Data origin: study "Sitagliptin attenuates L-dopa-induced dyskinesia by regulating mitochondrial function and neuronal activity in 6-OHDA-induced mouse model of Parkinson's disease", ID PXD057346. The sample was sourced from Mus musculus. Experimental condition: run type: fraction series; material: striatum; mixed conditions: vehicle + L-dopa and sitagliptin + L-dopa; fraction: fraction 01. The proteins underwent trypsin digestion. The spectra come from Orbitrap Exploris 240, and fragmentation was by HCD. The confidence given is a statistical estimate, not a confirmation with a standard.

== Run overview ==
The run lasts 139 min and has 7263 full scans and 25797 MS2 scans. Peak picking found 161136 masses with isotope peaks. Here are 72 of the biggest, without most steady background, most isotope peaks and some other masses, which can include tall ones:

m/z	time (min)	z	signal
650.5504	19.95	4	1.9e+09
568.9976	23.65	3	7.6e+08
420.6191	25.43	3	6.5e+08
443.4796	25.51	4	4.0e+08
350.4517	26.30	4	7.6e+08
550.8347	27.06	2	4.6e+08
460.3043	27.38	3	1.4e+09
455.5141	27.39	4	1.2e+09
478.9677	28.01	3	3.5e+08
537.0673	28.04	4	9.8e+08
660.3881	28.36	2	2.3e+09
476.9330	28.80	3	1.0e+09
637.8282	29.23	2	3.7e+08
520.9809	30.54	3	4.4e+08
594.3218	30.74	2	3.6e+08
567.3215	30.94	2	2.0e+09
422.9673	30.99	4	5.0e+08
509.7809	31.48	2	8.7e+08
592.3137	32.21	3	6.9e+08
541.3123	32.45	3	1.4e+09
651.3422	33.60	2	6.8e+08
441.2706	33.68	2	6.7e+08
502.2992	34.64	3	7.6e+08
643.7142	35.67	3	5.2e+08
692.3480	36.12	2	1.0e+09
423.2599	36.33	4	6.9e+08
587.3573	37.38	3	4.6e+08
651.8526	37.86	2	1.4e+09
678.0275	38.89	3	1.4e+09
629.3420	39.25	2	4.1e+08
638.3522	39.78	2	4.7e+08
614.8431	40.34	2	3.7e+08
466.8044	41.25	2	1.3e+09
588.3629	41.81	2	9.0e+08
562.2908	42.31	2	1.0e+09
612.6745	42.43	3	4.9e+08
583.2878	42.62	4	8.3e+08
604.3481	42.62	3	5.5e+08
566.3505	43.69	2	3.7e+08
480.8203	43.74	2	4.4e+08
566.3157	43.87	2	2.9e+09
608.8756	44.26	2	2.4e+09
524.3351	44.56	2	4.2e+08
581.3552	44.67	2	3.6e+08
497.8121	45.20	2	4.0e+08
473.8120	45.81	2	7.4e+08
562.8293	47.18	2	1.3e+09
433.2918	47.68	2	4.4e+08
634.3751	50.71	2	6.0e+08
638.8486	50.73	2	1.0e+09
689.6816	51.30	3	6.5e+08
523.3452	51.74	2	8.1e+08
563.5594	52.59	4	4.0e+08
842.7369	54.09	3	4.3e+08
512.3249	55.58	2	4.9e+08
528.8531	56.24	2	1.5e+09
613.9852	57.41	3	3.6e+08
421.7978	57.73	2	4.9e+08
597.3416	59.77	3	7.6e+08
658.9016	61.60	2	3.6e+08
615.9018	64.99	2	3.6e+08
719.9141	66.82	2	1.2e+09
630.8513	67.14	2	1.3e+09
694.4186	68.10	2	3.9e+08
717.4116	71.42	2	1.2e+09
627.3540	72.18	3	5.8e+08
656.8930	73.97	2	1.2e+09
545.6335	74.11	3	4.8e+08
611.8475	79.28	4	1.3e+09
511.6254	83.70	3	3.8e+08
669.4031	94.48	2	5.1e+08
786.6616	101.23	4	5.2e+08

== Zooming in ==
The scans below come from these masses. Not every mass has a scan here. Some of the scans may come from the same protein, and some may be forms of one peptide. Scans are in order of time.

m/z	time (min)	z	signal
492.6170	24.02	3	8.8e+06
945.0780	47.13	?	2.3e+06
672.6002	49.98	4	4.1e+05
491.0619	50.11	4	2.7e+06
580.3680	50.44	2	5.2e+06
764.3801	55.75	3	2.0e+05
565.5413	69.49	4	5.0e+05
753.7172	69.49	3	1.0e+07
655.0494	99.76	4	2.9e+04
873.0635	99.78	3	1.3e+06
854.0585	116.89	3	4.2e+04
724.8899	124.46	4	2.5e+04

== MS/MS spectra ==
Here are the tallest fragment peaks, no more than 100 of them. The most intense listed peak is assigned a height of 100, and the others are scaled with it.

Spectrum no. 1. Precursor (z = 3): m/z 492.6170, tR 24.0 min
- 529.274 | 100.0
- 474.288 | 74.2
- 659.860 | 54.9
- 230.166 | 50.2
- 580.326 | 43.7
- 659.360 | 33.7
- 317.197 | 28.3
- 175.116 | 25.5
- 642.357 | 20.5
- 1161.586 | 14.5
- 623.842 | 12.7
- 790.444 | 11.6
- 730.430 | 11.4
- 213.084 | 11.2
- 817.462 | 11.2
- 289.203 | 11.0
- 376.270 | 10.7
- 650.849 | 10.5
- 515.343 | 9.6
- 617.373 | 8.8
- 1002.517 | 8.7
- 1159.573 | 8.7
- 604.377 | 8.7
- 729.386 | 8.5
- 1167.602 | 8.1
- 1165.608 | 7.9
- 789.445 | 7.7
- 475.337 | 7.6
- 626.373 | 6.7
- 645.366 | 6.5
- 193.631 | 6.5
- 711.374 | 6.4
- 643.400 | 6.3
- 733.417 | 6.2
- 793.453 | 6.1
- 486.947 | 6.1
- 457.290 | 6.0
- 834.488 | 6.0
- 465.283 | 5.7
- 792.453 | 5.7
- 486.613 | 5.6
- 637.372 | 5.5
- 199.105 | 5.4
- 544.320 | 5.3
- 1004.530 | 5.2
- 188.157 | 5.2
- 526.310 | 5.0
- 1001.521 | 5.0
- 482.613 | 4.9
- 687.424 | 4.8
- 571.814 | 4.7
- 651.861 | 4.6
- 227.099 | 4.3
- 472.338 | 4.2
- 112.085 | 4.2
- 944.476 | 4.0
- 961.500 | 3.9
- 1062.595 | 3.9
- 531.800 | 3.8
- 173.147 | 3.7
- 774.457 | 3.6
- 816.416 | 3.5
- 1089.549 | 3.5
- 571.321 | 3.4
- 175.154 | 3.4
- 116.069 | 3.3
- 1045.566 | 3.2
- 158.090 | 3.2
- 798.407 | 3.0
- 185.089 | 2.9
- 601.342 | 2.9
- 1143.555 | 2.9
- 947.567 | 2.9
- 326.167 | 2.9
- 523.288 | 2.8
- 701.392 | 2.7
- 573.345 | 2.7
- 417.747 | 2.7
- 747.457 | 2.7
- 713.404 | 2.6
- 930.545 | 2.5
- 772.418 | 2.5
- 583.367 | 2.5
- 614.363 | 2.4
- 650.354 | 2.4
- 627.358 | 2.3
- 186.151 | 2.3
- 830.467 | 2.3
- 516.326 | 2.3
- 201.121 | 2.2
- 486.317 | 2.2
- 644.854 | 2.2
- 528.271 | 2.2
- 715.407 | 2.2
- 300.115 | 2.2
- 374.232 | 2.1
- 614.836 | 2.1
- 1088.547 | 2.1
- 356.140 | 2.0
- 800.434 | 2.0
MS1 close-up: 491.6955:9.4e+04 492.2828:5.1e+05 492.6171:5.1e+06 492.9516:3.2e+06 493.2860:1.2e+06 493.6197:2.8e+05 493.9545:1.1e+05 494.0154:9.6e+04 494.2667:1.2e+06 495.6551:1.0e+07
Top hit: [TMT6plex]-SPDLSSQK[TMT6plex]R - 99%
From: 1-phosphatidylinositol 3-phosphate 5-kinase (Pikfyve, Q9Z1T6)
Peak assignments: immonium R-NH3 = 112.085; y1-NH3 = 158.090; y1 = 175.116; internal PD-CO = 185.089; internal LS = 201.121; internal PD = 213.084; whole tag = 230.166; a1 = 289.203; b1 = 317.197; internal PDL = 326.167; y4²⁺ = 374.232; y5²⁺ = 417.747; y6-H2O²⁺ = 465.283; y6²⁺ = 474.288; internal QK[TMT6plex] = 486.317; precursor-H2O³⁺ = 486.613; precursor-H2O³⁺ iso1 = 486.947; y2-NH3 = 515.343; y7-NH3²⁺ = 523.288; b3 = 529.274; y7²⁺ = 531.800; y8-H2O²⁺ = 571.321; y8-NH3²⁺ = 571.814; internal SQK[TMT6plex] = 573.345; y8²⁺ = 580.326; a4 = 614.363; b4 = 642.357; y3-NH3 = 643.400; a5 = 701.392; b5-H2O = 711.374; b5 = 729.386; y4-NH3 = 730.430; y4 = 747.457; b6-H2O = 798.407; b6 = 816.416; y5-NH3 = 817.462; y5 = 834.488; y6-NH3 = 930.545; b7 = 944.476; y6 = 947.567; y7-NH3 = 1045.566; y7 = 1062.595

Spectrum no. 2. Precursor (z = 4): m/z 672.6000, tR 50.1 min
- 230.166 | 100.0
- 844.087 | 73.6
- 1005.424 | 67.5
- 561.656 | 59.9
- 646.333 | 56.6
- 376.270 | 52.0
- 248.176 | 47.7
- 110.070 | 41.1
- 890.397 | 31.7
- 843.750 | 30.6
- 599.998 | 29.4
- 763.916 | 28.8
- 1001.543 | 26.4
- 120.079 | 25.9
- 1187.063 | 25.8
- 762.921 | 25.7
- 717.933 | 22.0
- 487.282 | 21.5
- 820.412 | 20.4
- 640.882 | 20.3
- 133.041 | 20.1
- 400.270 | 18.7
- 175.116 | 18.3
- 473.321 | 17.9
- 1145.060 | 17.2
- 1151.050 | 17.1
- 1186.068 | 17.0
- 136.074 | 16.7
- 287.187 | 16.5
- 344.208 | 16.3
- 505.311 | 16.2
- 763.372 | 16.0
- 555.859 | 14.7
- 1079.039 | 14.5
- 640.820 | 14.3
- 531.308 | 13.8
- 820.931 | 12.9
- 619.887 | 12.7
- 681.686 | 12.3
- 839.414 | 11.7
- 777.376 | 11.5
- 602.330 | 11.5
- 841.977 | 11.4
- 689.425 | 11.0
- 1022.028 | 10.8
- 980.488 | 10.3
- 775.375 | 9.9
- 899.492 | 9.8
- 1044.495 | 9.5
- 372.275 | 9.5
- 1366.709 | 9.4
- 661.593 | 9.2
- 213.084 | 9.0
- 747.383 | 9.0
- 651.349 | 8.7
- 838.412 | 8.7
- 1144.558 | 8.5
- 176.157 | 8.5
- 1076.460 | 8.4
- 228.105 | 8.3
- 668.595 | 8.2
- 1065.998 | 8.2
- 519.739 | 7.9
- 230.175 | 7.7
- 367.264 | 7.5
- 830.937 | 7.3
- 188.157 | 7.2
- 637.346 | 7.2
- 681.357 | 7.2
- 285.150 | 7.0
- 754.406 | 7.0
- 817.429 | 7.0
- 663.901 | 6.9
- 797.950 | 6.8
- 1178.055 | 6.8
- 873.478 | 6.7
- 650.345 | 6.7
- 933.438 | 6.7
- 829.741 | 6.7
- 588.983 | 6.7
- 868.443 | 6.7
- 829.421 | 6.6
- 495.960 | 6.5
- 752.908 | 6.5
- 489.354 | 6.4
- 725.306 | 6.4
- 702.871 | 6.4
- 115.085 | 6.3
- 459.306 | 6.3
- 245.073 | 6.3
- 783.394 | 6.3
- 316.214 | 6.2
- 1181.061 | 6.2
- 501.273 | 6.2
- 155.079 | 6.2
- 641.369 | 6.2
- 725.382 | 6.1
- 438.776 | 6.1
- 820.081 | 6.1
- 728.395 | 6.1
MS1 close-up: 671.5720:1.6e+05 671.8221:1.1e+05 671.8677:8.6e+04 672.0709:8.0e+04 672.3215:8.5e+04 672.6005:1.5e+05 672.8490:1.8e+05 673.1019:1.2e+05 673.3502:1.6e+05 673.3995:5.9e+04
Top hit: [TMT6plex]-GIMDEDDAC[Carbamidomethyl]GRQYTLK[TMT6plex]K[TMT6plex] - 99%
From: Junction plakoglobin (Jup, Q02257)
Peak assignments: immonium C(cam) = 133.041; immonium Y = 136.074; whole tag = 230.166; b1 = 287.187; y2²⁺ = 367.264; a2 = 372.275; y1 = 376.270; b2 = 400.270; b3 = 531.308; y5²⁺ = 555.859; y10³⁺ = 561.656; y11³⁺ = 599.998; y6²⁺ = 619.887; b4 = 646.333; y13³⁺ = 681.357; y13³⁺ iso1 = 681.686; y7-NH3²⁺ = 689.425; y8-NH3²⁺ = 717.933; b11²⁺ = 725.306; a5 = 747.383; y15³⁺ = 763.372; b5 = 775.375; y9-NH3²⁺ = 797.950; y10²⁺ = 841.977; b6 = 890.397; y11²⁺ = 899.492; b7 = 1005.424; b8 = 1076.460; y14²⁺ = 1079.039; y15²⁺ = 1144.558; y15²⁺ iso1 = 1145.060

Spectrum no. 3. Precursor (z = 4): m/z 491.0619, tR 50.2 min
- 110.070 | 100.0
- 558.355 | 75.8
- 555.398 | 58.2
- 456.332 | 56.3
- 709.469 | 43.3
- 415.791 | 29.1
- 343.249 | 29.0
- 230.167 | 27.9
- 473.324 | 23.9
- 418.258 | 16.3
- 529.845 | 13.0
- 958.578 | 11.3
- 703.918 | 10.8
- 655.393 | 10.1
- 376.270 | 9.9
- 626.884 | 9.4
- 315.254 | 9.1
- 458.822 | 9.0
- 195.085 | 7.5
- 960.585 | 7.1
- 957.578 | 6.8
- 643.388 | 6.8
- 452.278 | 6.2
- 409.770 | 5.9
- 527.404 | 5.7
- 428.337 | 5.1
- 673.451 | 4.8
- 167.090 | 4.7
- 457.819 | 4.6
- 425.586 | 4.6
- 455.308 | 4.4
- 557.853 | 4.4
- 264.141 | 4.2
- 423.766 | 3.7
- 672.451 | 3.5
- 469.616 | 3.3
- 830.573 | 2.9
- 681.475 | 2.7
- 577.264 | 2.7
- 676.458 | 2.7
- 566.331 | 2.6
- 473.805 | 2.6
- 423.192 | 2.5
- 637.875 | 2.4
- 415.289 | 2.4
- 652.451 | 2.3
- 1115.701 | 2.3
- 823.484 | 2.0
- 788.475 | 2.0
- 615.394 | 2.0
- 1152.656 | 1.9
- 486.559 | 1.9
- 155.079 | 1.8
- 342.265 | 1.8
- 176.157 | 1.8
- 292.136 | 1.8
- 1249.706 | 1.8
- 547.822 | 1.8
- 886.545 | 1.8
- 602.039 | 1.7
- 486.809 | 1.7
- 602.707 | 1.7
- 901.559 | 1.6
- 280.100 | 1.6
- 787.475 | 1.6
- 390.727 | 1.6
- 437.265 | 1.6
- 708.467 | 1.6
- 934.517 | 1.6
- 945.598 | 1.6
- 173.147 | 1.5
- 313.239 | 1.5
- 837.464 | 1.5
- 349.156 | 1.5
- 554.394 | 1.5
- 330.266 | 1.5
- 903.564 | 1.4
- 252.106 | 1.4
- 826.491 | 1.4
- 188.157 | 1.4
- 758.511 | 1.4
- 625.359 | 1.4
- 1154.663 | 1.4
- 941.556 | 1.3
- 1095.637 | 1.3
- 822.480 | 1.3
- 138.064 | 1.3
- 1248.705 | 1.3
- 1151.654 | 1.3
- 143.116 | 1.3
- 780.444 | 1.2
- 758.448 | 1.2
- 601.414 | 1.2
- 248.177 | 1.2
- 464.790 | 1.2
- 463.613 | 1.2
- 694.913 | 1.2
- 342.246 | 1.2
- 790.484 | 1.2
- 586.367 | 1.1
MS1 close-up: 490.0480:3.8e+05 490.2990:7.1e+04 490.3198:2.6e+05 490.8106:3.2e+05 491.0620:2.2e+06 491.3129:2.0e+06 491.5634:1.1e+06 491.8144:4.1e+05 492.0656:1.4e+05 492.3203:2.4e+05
Top hit: [TMT6plex]-IIVPGHGLDK[TMT6plex]PK[TMT6plex] - 99%
From: FK506-binding protein-like (Fkbpl, O35450)
Peak assignments: immonium H = 110.070; internal PG = 155.079; internal GH-CO = 167.090; internal GH = 195.085; whole tag = 230.167; internal GHG = 252.106; internal PGH = 292.136; a1 = 315.254; b1 = 343.249; internal PGHG = 349.156; y1 = 376.270; y3²⁺ = 415.791; y7³⁺ = 418.258; internal HGLD = 423.192; b6²⁺ = 423.766; a2 = 428.337; y8³⁺ = 437.265; b7²⁺ = 452.278; y2-H2O = 455.308; b2 = 456.332; y4-NH3²⁺ = 464.790; y9³⁺ = 469.616; y2 = 473.324; precursor-H2O⁴⁺ = 486.559; precursor-NH3⁴⁺ = 486.809; a3 = 527.404; y5²⁺ = 529.845; b3 = 555.398; y6²⁺ = 558.355; b9²⁺ = 566.331; internal PGHGLD = 577.264; internal LDK[TMT6plex] = 586.367; y7²⁺ = 626.884; internal GLDK[TMT6plex] = 643.388; b4 = 652.451; y8²⁺ = 655.393; a5 = 681.475; y9-H2O²⁺ = 694.913; y9²⁺ = 703.918; b5 = 709.469; y3 = 830.573; y4 = 945.598; y6 = 1115.701

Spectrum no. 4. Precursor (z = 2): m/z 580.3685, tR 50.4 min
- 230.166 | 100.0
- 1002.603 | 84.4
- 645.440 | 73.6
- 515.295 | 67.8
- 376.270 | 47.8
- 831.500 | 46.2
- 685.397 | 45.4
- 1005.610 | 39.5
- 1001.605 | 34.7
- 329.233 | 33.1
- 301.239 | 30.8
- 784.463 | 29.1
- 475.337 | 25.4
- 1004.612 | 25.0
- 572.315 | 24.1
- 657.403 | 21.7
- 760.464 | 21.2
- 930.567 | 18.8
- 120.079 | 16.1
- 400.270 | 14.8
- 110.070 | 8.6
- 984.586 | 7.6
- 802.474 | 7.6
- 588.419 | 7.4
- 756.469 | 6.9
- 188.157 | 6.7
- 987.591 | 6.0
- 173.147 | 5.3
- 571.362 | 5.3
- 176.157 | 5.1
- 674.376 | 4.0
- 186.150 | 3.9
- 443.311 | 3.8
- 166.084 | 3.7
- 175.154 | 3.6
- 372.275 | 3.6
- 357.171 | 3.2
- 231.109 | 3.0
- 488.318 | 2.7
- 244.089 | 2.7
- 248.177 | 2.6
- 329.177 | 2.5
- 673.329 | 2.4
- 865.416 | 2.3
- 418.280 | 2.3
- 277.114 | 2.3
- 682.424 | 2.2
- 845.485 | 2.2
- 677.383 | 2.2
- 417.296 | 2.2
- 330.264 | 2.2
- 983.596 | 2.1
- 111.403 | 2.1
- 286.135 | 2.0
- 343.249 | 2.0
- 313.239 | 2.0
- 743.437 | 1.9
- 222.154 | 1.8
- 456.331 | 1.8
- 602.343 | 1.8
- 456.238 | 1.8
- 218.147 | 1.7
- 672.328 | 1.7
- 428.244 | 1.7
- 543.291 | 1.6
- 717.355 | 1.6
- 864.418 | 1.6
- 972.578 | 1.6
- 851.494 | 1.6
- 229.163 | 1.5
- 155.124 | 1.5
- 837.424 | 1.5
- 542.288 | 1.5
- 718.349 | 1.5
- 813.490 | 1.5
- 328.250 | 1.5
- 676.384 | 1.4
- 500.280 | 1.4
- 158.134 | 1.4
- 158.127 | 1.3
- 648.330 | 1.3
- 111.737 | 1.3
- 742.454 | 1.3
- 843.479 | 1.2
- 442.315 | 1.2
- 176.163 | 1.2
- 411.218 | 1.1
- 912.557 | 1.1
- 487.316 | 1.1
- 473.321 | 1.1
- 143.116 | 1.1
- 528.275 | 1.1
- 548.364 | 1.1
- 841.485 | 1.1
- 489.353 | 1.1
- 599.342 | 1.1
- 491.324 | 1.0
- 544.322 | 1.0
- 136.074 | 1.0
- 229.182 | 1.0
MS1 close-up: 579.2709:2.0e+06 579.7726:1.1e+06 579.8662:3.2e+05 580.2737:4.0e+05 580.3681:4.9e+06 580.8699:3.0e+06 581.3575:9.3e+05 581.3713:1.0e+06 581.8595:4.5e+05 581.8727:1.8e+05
Top hit: [TMT6plex]-VADGLVK[TMT6plex] - 99%
From: Dynactin subunit 3 (Dctn3, Q9Z0Y1)
Peak assignments: whole tag = 230.166; internal ADG = 244.089; internal DGL = 286.135; a1 = 301.239; b1 = 329.233; internal ADGL = 357.171; a2 = 372.275; y1 = 376.270; b2 = 400.270; y2 = 475.337; b3 = 515.295; a4 = 544.322; precursor-H2O²⁺ = 571.362; b4 = 572.315; y3 = 588.419; y4 = 645.440; a5 = 657.403; b5 = 685.397; y5-H2O = 742.454; y5-NH3 = 743.437; a6 = 756.469; y5 = 760.464; b6 = 784.463; y6-H2O = 813.490; y6 = 831.500

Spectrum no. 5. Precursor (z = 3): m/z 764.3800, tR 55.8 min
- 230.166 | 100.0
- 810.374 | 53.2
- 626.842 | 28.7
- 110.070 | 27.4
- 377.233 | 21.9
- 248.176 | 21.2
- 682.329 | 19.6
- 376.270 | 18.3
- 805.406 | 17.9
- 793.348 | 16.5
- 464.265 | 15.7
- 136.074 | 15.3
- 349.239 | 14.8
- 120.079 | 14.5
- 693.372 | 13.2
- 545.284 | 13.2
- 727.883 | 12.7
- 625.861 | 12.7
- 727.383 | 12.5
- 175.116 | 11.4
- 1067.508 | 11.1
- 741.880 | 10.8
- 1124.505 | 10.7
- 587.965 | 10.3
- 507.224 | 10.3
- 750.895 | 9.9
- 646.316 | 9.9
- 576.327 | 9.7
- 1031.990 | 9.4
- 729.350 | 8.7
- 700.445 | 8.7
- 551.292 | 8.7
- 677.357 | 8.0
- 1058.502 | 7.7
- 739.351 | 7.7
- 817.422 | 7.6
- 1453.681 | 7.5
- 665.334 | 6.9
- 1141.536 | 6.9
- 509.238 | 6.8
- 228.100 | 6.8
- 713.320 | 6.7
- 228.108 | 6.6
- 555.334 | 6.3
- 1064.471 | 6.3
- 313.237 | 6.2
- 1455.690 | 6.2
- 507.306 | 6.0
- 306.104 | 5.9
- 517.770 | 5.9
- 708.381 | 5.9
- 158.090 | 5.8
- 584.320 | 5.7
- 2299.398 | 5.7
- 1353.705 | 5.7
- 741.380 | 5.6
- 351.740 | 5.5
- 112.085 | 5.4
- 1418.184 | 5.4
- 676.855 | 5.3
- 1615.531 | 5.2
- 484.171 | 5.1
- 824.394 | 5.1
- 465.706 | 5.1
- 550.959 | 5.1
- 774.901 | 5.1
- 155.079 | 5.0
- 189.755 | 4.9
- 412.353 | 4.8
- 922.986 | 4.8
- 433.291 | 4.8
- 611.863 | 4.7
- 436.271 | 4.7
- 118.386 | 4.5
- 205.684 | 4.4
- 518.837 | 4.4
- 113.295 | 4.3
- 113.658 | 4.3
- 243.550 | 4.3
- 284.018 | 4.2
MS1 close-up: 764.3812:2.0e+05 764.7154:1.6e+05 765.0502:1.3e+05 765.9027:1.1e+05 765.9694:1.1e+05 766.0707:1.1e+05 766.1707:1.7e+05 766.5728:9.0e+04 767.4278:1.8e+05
Top hit: [TMT6plex]-FSW[Dioxidation]GAEGQK[TMT6plex]PGFGYGGR - 90%
From: Isoform 4 of Myelin basic protein (Mbp, P04370-4) (or a close relative)
Peak assignments: immonium R-NH3 = 112.085; immonium F = 120.079; immonium Y = 136.074; y1-NH3 = 158.090; y1 = 175.116; whole tag = 230.166; a1 = 349.239; b1 = 377.233; a2 = 436.271; b2 = 464.265; y5 = 509.238; y9²⁺ = 584.320; y11²⁺ = 676.855; y11²⁺ iso1 = 677.357; b3 = 682.329; y7 = 713.320; b4 = 739.351; b9²⁺ = 741.380; y8-NH3 = 793.348; y14²⁺ = 805.406; y8 = 810.374; b8 = 1124.505

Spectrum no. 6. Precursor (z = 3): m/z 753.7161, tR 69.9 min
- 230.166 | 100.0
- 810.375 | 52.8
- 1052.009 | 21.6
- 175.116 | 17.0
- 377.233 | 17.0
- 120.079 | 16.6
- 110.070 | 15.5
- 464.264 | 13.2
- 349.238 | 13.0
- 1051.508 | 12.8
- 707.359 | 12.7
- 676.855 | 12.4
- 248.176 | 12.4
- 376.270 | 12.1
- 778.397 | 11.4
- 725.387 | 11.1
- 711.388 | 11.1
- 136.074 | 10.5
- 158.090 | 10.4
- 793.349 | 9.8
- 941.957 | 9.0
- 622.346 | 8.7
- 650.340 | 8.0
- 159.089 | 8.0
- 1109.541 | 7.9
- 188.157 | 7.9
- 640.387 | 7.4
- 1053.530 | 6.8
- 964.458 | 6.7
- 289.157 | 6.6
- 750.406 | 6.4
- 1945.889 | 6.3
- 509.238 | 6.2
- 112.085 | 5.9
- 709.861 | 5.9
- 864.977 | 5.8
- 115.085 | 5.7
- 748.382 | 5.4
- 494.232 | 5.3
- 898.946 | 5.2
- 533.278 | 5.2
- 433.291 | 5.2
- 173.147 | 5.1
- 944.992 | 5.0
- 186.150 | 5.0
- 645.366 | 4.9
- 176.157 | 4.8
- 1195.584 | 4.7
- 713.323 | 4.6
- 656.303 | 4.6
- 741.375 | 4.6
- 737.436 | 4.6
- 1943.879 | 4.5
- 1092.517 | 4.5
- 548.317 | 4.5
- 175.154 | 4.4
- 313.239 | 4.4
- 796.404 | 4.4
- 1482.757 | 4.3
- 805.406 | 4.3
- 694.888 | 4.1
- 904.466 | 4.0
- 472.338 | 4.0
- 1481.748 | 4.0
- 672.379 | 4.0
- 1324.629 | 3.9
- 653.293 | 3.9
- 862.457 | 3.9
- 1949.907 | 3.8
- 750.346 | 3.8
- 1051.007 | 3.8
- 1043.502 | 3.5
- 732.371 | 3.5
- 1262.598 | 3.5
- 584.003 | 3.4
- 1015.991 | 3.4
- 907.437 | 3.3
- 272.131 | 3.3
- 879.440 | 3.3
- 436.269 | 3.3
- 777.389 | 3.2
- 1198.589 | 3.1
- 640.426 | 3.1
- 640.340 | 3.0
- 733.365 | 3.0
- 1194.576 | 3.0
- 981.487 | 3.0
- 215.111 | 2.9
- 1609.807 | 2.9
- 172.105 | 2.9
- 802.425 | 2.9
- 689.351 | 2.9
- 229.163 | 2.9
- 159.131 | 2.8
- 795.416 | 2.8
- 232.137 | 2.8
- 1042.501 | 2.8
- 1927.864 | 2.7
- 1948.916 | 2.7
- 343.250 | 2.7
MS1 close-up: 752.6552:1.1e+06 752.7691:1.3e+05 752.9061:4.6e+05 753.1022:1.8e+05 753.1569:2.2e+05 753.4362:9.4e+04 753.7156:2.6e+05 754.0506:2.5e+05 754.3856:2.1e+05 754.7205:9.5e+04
Relative to scan 5, the neutral mass is about 31.99 Da lighter. Shared peaks include scan 5's b1, b2, y1, y5, y7, y8, y11²⁺ and y14²⁺. Moved by the same mass, divided by the ion's charge: that scan's b3 to 650.340, b4 to 707.359, b8 to 1092.517, b9²⁺ to 725.387.
Top hit: [TMT6plex]-FSWGAEGQK[TMT6plex]PGFGYGGR - 99%
From: Isoform 4 of Myelin basic protein (Mbp, P04370-4) (or a close relative)
Peak assignments: immonium R-NH3 = 112.085; immonium F = 120.079; immonium Y = 136.074; y1-NH3 = 158.090; immonium W = 159.089; y1 = 175.116; y2-NH3 = 215.111; whole tag = 230.166; y2 = 232.137; y3-NH3 = 272.131; y3 = 289.157; a1 = 349.238; b1 = 377.233; a2 = 436.269; b2 = 464.264; y5 = 509.238; a3 = 622.346; internal GQK[TMT6plex]P = 640.387; b3 = 650.340; y6 = 656.303; internal EGQK[TMT6plex] = 672.379; y11²⁺ = 676.855; b4-H2O = 689.351; b4 = 707.359; y7 = 713.323; b9²⁺ = 725.387; y12-H2O²⁺ = 732.371; y12²⁺ = 741.375; a5 = 750.406; b5 = 778.397; y8-NH3 = 793.349; y14-H2O²⁺ = 796.404; b11²⁺ = 802.425; y14²⁺ = 805.406; y8 = 810.375; a6 = 879.440; b13²⁺ = 904.466; b6 = 907.437; y16²⁺ = 941.957; b7 = 964.458; b8 = 1092.517; y12 = 1481.748; y12 iso1 = 1482.757; y14 = 1609.807

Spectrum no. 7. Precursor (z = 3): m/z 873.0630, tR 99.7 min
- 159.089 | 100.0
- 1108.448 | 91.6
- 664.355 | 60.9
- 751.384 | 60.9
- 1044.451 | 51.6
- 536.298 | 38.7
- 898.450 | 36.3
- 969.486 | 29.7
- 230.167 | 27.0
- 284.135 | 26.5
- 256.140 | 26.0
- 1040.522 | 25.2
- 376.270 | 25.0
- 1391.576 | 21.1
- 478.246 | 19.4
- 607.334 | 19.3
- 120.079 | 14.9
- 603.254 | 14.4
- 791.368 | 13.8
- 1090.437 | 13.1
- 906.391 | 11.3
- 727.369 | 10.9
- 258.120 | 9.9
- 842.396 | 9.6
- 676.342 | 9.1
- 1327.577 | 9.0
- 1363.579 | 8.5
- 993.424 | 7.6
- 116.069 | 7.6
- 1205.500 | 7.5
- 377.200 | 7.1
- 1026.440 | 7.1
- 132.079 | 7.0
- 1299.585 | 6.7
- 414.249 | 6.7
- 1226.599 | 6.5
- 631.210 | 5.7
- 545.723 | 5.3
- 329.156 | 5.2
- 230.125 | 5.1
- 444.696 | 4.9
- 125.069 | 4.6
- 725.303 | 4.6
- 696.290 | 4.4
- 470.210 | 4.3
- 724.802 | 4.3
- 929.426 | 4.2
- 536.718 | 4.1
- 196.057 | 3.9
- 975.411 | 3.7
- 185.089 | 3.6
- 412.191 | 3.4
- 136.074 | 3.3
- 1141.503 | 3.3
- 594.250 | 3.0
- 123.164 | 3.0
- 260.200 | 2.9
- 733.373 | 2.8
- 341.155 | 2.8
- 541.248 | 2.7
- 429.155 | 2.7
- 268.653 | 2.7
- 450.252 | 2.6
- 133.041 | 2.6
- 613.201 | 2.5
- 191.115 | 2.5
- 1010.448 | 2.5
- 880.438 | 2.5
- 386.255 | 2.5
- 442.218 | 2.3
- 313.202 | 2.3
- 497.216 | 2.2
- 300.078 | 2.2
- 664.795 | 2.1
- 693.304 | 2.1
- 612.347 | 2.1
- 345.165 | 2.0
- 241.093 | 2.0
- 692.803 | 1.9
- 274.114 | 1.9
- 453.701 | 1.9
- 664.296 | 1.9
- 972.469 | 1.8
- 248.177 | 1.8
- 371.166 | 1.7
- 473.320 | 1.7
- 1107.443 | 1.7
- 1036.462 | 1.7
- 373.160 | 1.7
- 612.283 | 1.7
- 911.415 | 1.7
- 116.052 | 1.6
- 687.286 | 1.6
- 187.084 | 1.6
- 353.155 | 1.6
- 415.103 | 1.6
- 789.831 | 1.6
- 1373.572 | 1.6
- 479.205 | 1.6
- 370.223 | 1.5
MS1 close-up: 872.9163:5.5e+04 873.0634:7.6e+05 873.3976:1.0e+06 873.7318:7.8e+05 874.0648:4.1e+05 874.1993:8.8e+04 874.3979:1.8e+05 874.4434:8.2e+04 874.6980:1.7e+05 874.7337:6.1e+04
Top hit: [TMT6plex]-M[Oxidation]TPTDDSDPWWAAFSGAC[Carbamidomethyl]K[TMT6plex] - 99%
From: N-acyl-aliphatic-L-amino acid amidohydrolase (Acy1, A0A0R4J050)
Peak assignments: immonium F = 120.079; immonium C(cam) = 133.041; immonium W = 159.089; internal WA-CO = 230.125; whole tag = 230.167; internal PW-CO = 256.140; internal WA = 258.120; y2²⁺ = 268.653; internal PW = 284.135; internal WAA = 329.156; internal WW-CO = 345.165; internal WW = 373.160; y1 = 376.270; b1 = 377.200; b2-CH4SO = 414.249; internal PTDD = 429.155; a2 = 450.252; internal PWW = 470.210; b2 = 478.246; y2 = 536.298; internal PWWA = 541.248; y3 = 607.334; internal PWWAA = 612.283; b4-CH4SO = 612.347; internal PTDDSD = 631.210; y4 = 664.355; b4 = 676.342; b5-CH4SO = 727.369; y5-H2O = 733.373; y5 = 751.384; b5 = 791.368; b6-CH4SO = 842.396; y6-H2O = 880.438; y6 = 898.450; b6 = 906.391; b7-CH4SO = 929.426; y7 = 969.486; b7-H2O = 975.411; b7 = 993.424; y8 = 1040.522; b8-CH4SO = 1044.451; b8-H2O = 1090.437; b8 = 1108.448; b9-CH4SO = 1141.503; b9 = 1205.500; y9 = 1226.599; b10-CH4SO = 1327.577; a10 = 1363.579; b10-H2O = 1373.572; b10 = 1391.576

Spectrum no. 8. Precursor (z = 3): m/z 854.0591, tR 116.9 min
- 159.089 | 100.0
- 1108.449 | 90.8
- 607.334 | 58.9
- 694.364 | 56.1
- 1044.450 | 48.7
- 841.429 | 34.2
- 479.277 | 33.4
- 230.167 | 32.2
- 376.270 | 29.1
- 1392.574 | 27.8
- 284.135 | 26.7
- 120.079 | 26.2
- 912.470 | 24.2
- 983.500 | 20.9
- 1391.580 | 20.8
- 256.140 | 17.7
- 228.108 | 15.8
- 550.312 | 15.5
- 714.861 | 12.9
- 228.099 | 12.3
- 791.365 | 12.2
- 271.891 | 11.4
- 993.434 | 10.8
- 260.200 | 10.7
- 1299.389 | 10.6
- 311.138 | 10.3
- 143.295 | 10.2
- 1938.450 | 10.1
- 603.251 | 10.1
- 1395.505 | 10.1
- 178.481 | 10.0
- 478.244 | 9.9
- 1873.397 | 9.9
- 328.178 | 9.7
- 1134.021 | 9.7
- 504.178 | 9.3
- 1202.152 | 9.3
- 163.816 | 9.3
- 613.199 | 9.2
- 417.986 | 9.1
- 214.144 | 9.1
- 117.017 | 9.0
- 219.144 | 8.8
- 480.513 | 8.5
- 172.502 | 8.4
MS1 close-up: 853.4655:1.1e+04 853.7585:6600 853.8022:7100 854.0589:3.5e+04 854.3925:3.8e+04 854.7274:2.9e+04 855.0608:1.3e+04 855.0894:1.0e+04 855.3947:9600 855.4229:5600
Compared with scan 7, this peptide measures about 57.01 Da lighter. Shared peaks include scan 7's b2, b5, b7, b8, b10 and y1. Moved by the same mass: that scan's y2 to 479.277, y3 to 550.312, y4 to 607.334, y5 to 694.364, y6 to 841.429.
Top hit: [TMT6plex]-M[Oxidation]TPTDDSDPWWAAFSGACK[TMT6plex] - 99%
From: N-acyl-aliphatic-L-amino acid amidohydrolase (Acy1, A0A0R4J050)
Peak assignments: immonium F = 120.079; immonium W = 159.089; whole tag = 230.167; internal PW-CO = 256.140; internal PW = 284.135; y1 = 376.270; b2 = 478.244; y2 = 479.277; y3 = 550.312; y4 = 607.334; y5 = 694.364; b5 = 791.365; y6 = 841.429; y7 = 912.470; y8 = 983.500; b7 = 993.434; b8-CH4SO = 1044.450; b8 = 1108.449; b10 = 1391.580; b10 iso1 = 1392.574

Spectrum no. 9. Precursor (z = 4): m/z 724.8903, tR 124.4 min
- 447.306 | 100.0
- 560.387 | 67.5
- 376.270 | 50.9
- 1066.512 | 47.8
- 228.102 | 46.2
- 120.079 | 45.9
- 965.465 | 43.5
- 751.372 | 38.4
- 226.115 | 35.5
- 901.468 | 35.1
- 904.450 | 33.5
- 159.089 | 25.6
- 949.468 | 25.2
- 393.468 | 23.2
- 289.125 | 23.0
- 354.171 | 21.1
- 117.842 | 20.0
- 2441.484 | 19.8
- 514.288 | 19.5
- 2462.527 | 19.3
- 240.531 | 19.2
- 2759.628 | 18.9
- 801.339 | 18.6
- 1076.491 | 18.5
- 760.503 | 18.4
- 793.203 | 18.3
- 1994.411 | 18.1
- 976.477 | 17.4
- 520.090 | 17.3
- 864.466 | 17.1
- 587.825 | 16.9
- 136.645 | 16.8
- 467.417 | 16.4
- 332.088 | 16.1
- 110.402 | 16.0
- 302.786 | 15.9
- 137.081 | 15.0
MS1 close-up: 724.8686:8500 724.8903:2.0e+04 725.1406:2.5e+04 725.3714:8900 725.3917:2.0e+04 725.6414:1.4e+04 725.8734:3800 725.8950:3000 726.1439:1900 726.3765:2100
Top hit: [TMT6plex]-LM[Oxidation]SSSVDTPQQLQSIFESLIAK[TMT6plex] - 90%
From: 1-phosphatidylinositol 3-phosphate 5-kinase (Pikfyve, Q9Z1T6)
Peak assignments: immonium F = 120.079; internal PQQ = 354.171; y1 = 376.270; y2 = 447.306; y3 = 560.387; b5 = 751.372; y5 = 760.503; b7-CH4SO = 901.468; b7 = 965.465; b8 = 1066.512

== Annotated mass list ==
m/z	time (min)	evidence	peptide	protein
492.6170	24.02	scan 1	[TMT6plex]-SPDLSSQK[TMT6plex]R	Pikfyve
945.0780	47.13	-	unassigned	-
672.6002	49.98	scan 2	[TMT6plex]-GIMDEDDAC[Carbamidomethyl]GRQYTLK[TMT6plex]K[TMT6plex]	Jup
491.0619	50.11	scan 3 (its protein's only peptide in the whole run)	[TMT6plex]-IIVPGHGLDK[TMT6plex]PK[TMT6plex]	Fkbpl (rests on one peptide)
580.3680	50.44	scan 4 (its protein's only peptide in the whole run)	[TMT6plex]-VADGLVK[TMT6plex]	Dctn3 (rests on one peptide)
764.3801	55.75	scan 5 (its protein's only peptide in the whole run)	[TMT6plex]-FSW[Dioxidation]GAEGQK[TMT6plex]PGFGYGGR	Mbp (or a close relative) (rests on one peptide)
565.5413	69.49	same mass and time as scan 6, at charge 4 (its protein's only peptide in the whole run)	[TMT6plex]-FSWGAEGQK[TMT6plex]PGFGYGGR	Mbp (or a close relative) (rests on one peptide)
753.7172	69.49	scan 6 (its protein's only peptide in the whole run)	[TMT6plex]-FSWGAEGQK[TMT6plex]PGFGYGGR	Mbp (or a close relative) (rests on one peptide)
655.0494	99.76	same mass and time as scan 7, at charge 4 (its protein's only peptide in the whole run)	[TMT6plex]-M[Oxidation]TPTDDSDPWWAAFSGAC[Carbamidomethyl]K[TMT6plex]	Acy1 (rests on one peptide)
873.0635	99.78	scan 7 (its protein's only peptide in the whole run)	[TMT6plex]-M[Oxidation]TPTDDSDPWWAAFSGAC[Carbamidomethyl]K[TMT6plex]	Acy1 (rests on one peptide)
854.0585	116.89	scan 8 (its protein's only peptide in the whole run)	[TMT6plex]-M[Oxidation]TPTDDSDPWWAAFSGACK[TMT6plex]	Acy1 (rests on one peptide)
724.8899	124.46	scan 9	[TMT6plex]-LM[Oxidation]SSSVDTPQQLQSIFESLIAK[TMT6plex]	Pikfyve

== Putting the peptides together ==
- Scans 1 and 9: 2 peptides of 1-phosphatidylinositol 3-phosphate 5-kinase (Pikfyve, Q9Z1T6). These scans cover residues 1471-1492 and 1753-1761 of its 2097 residues.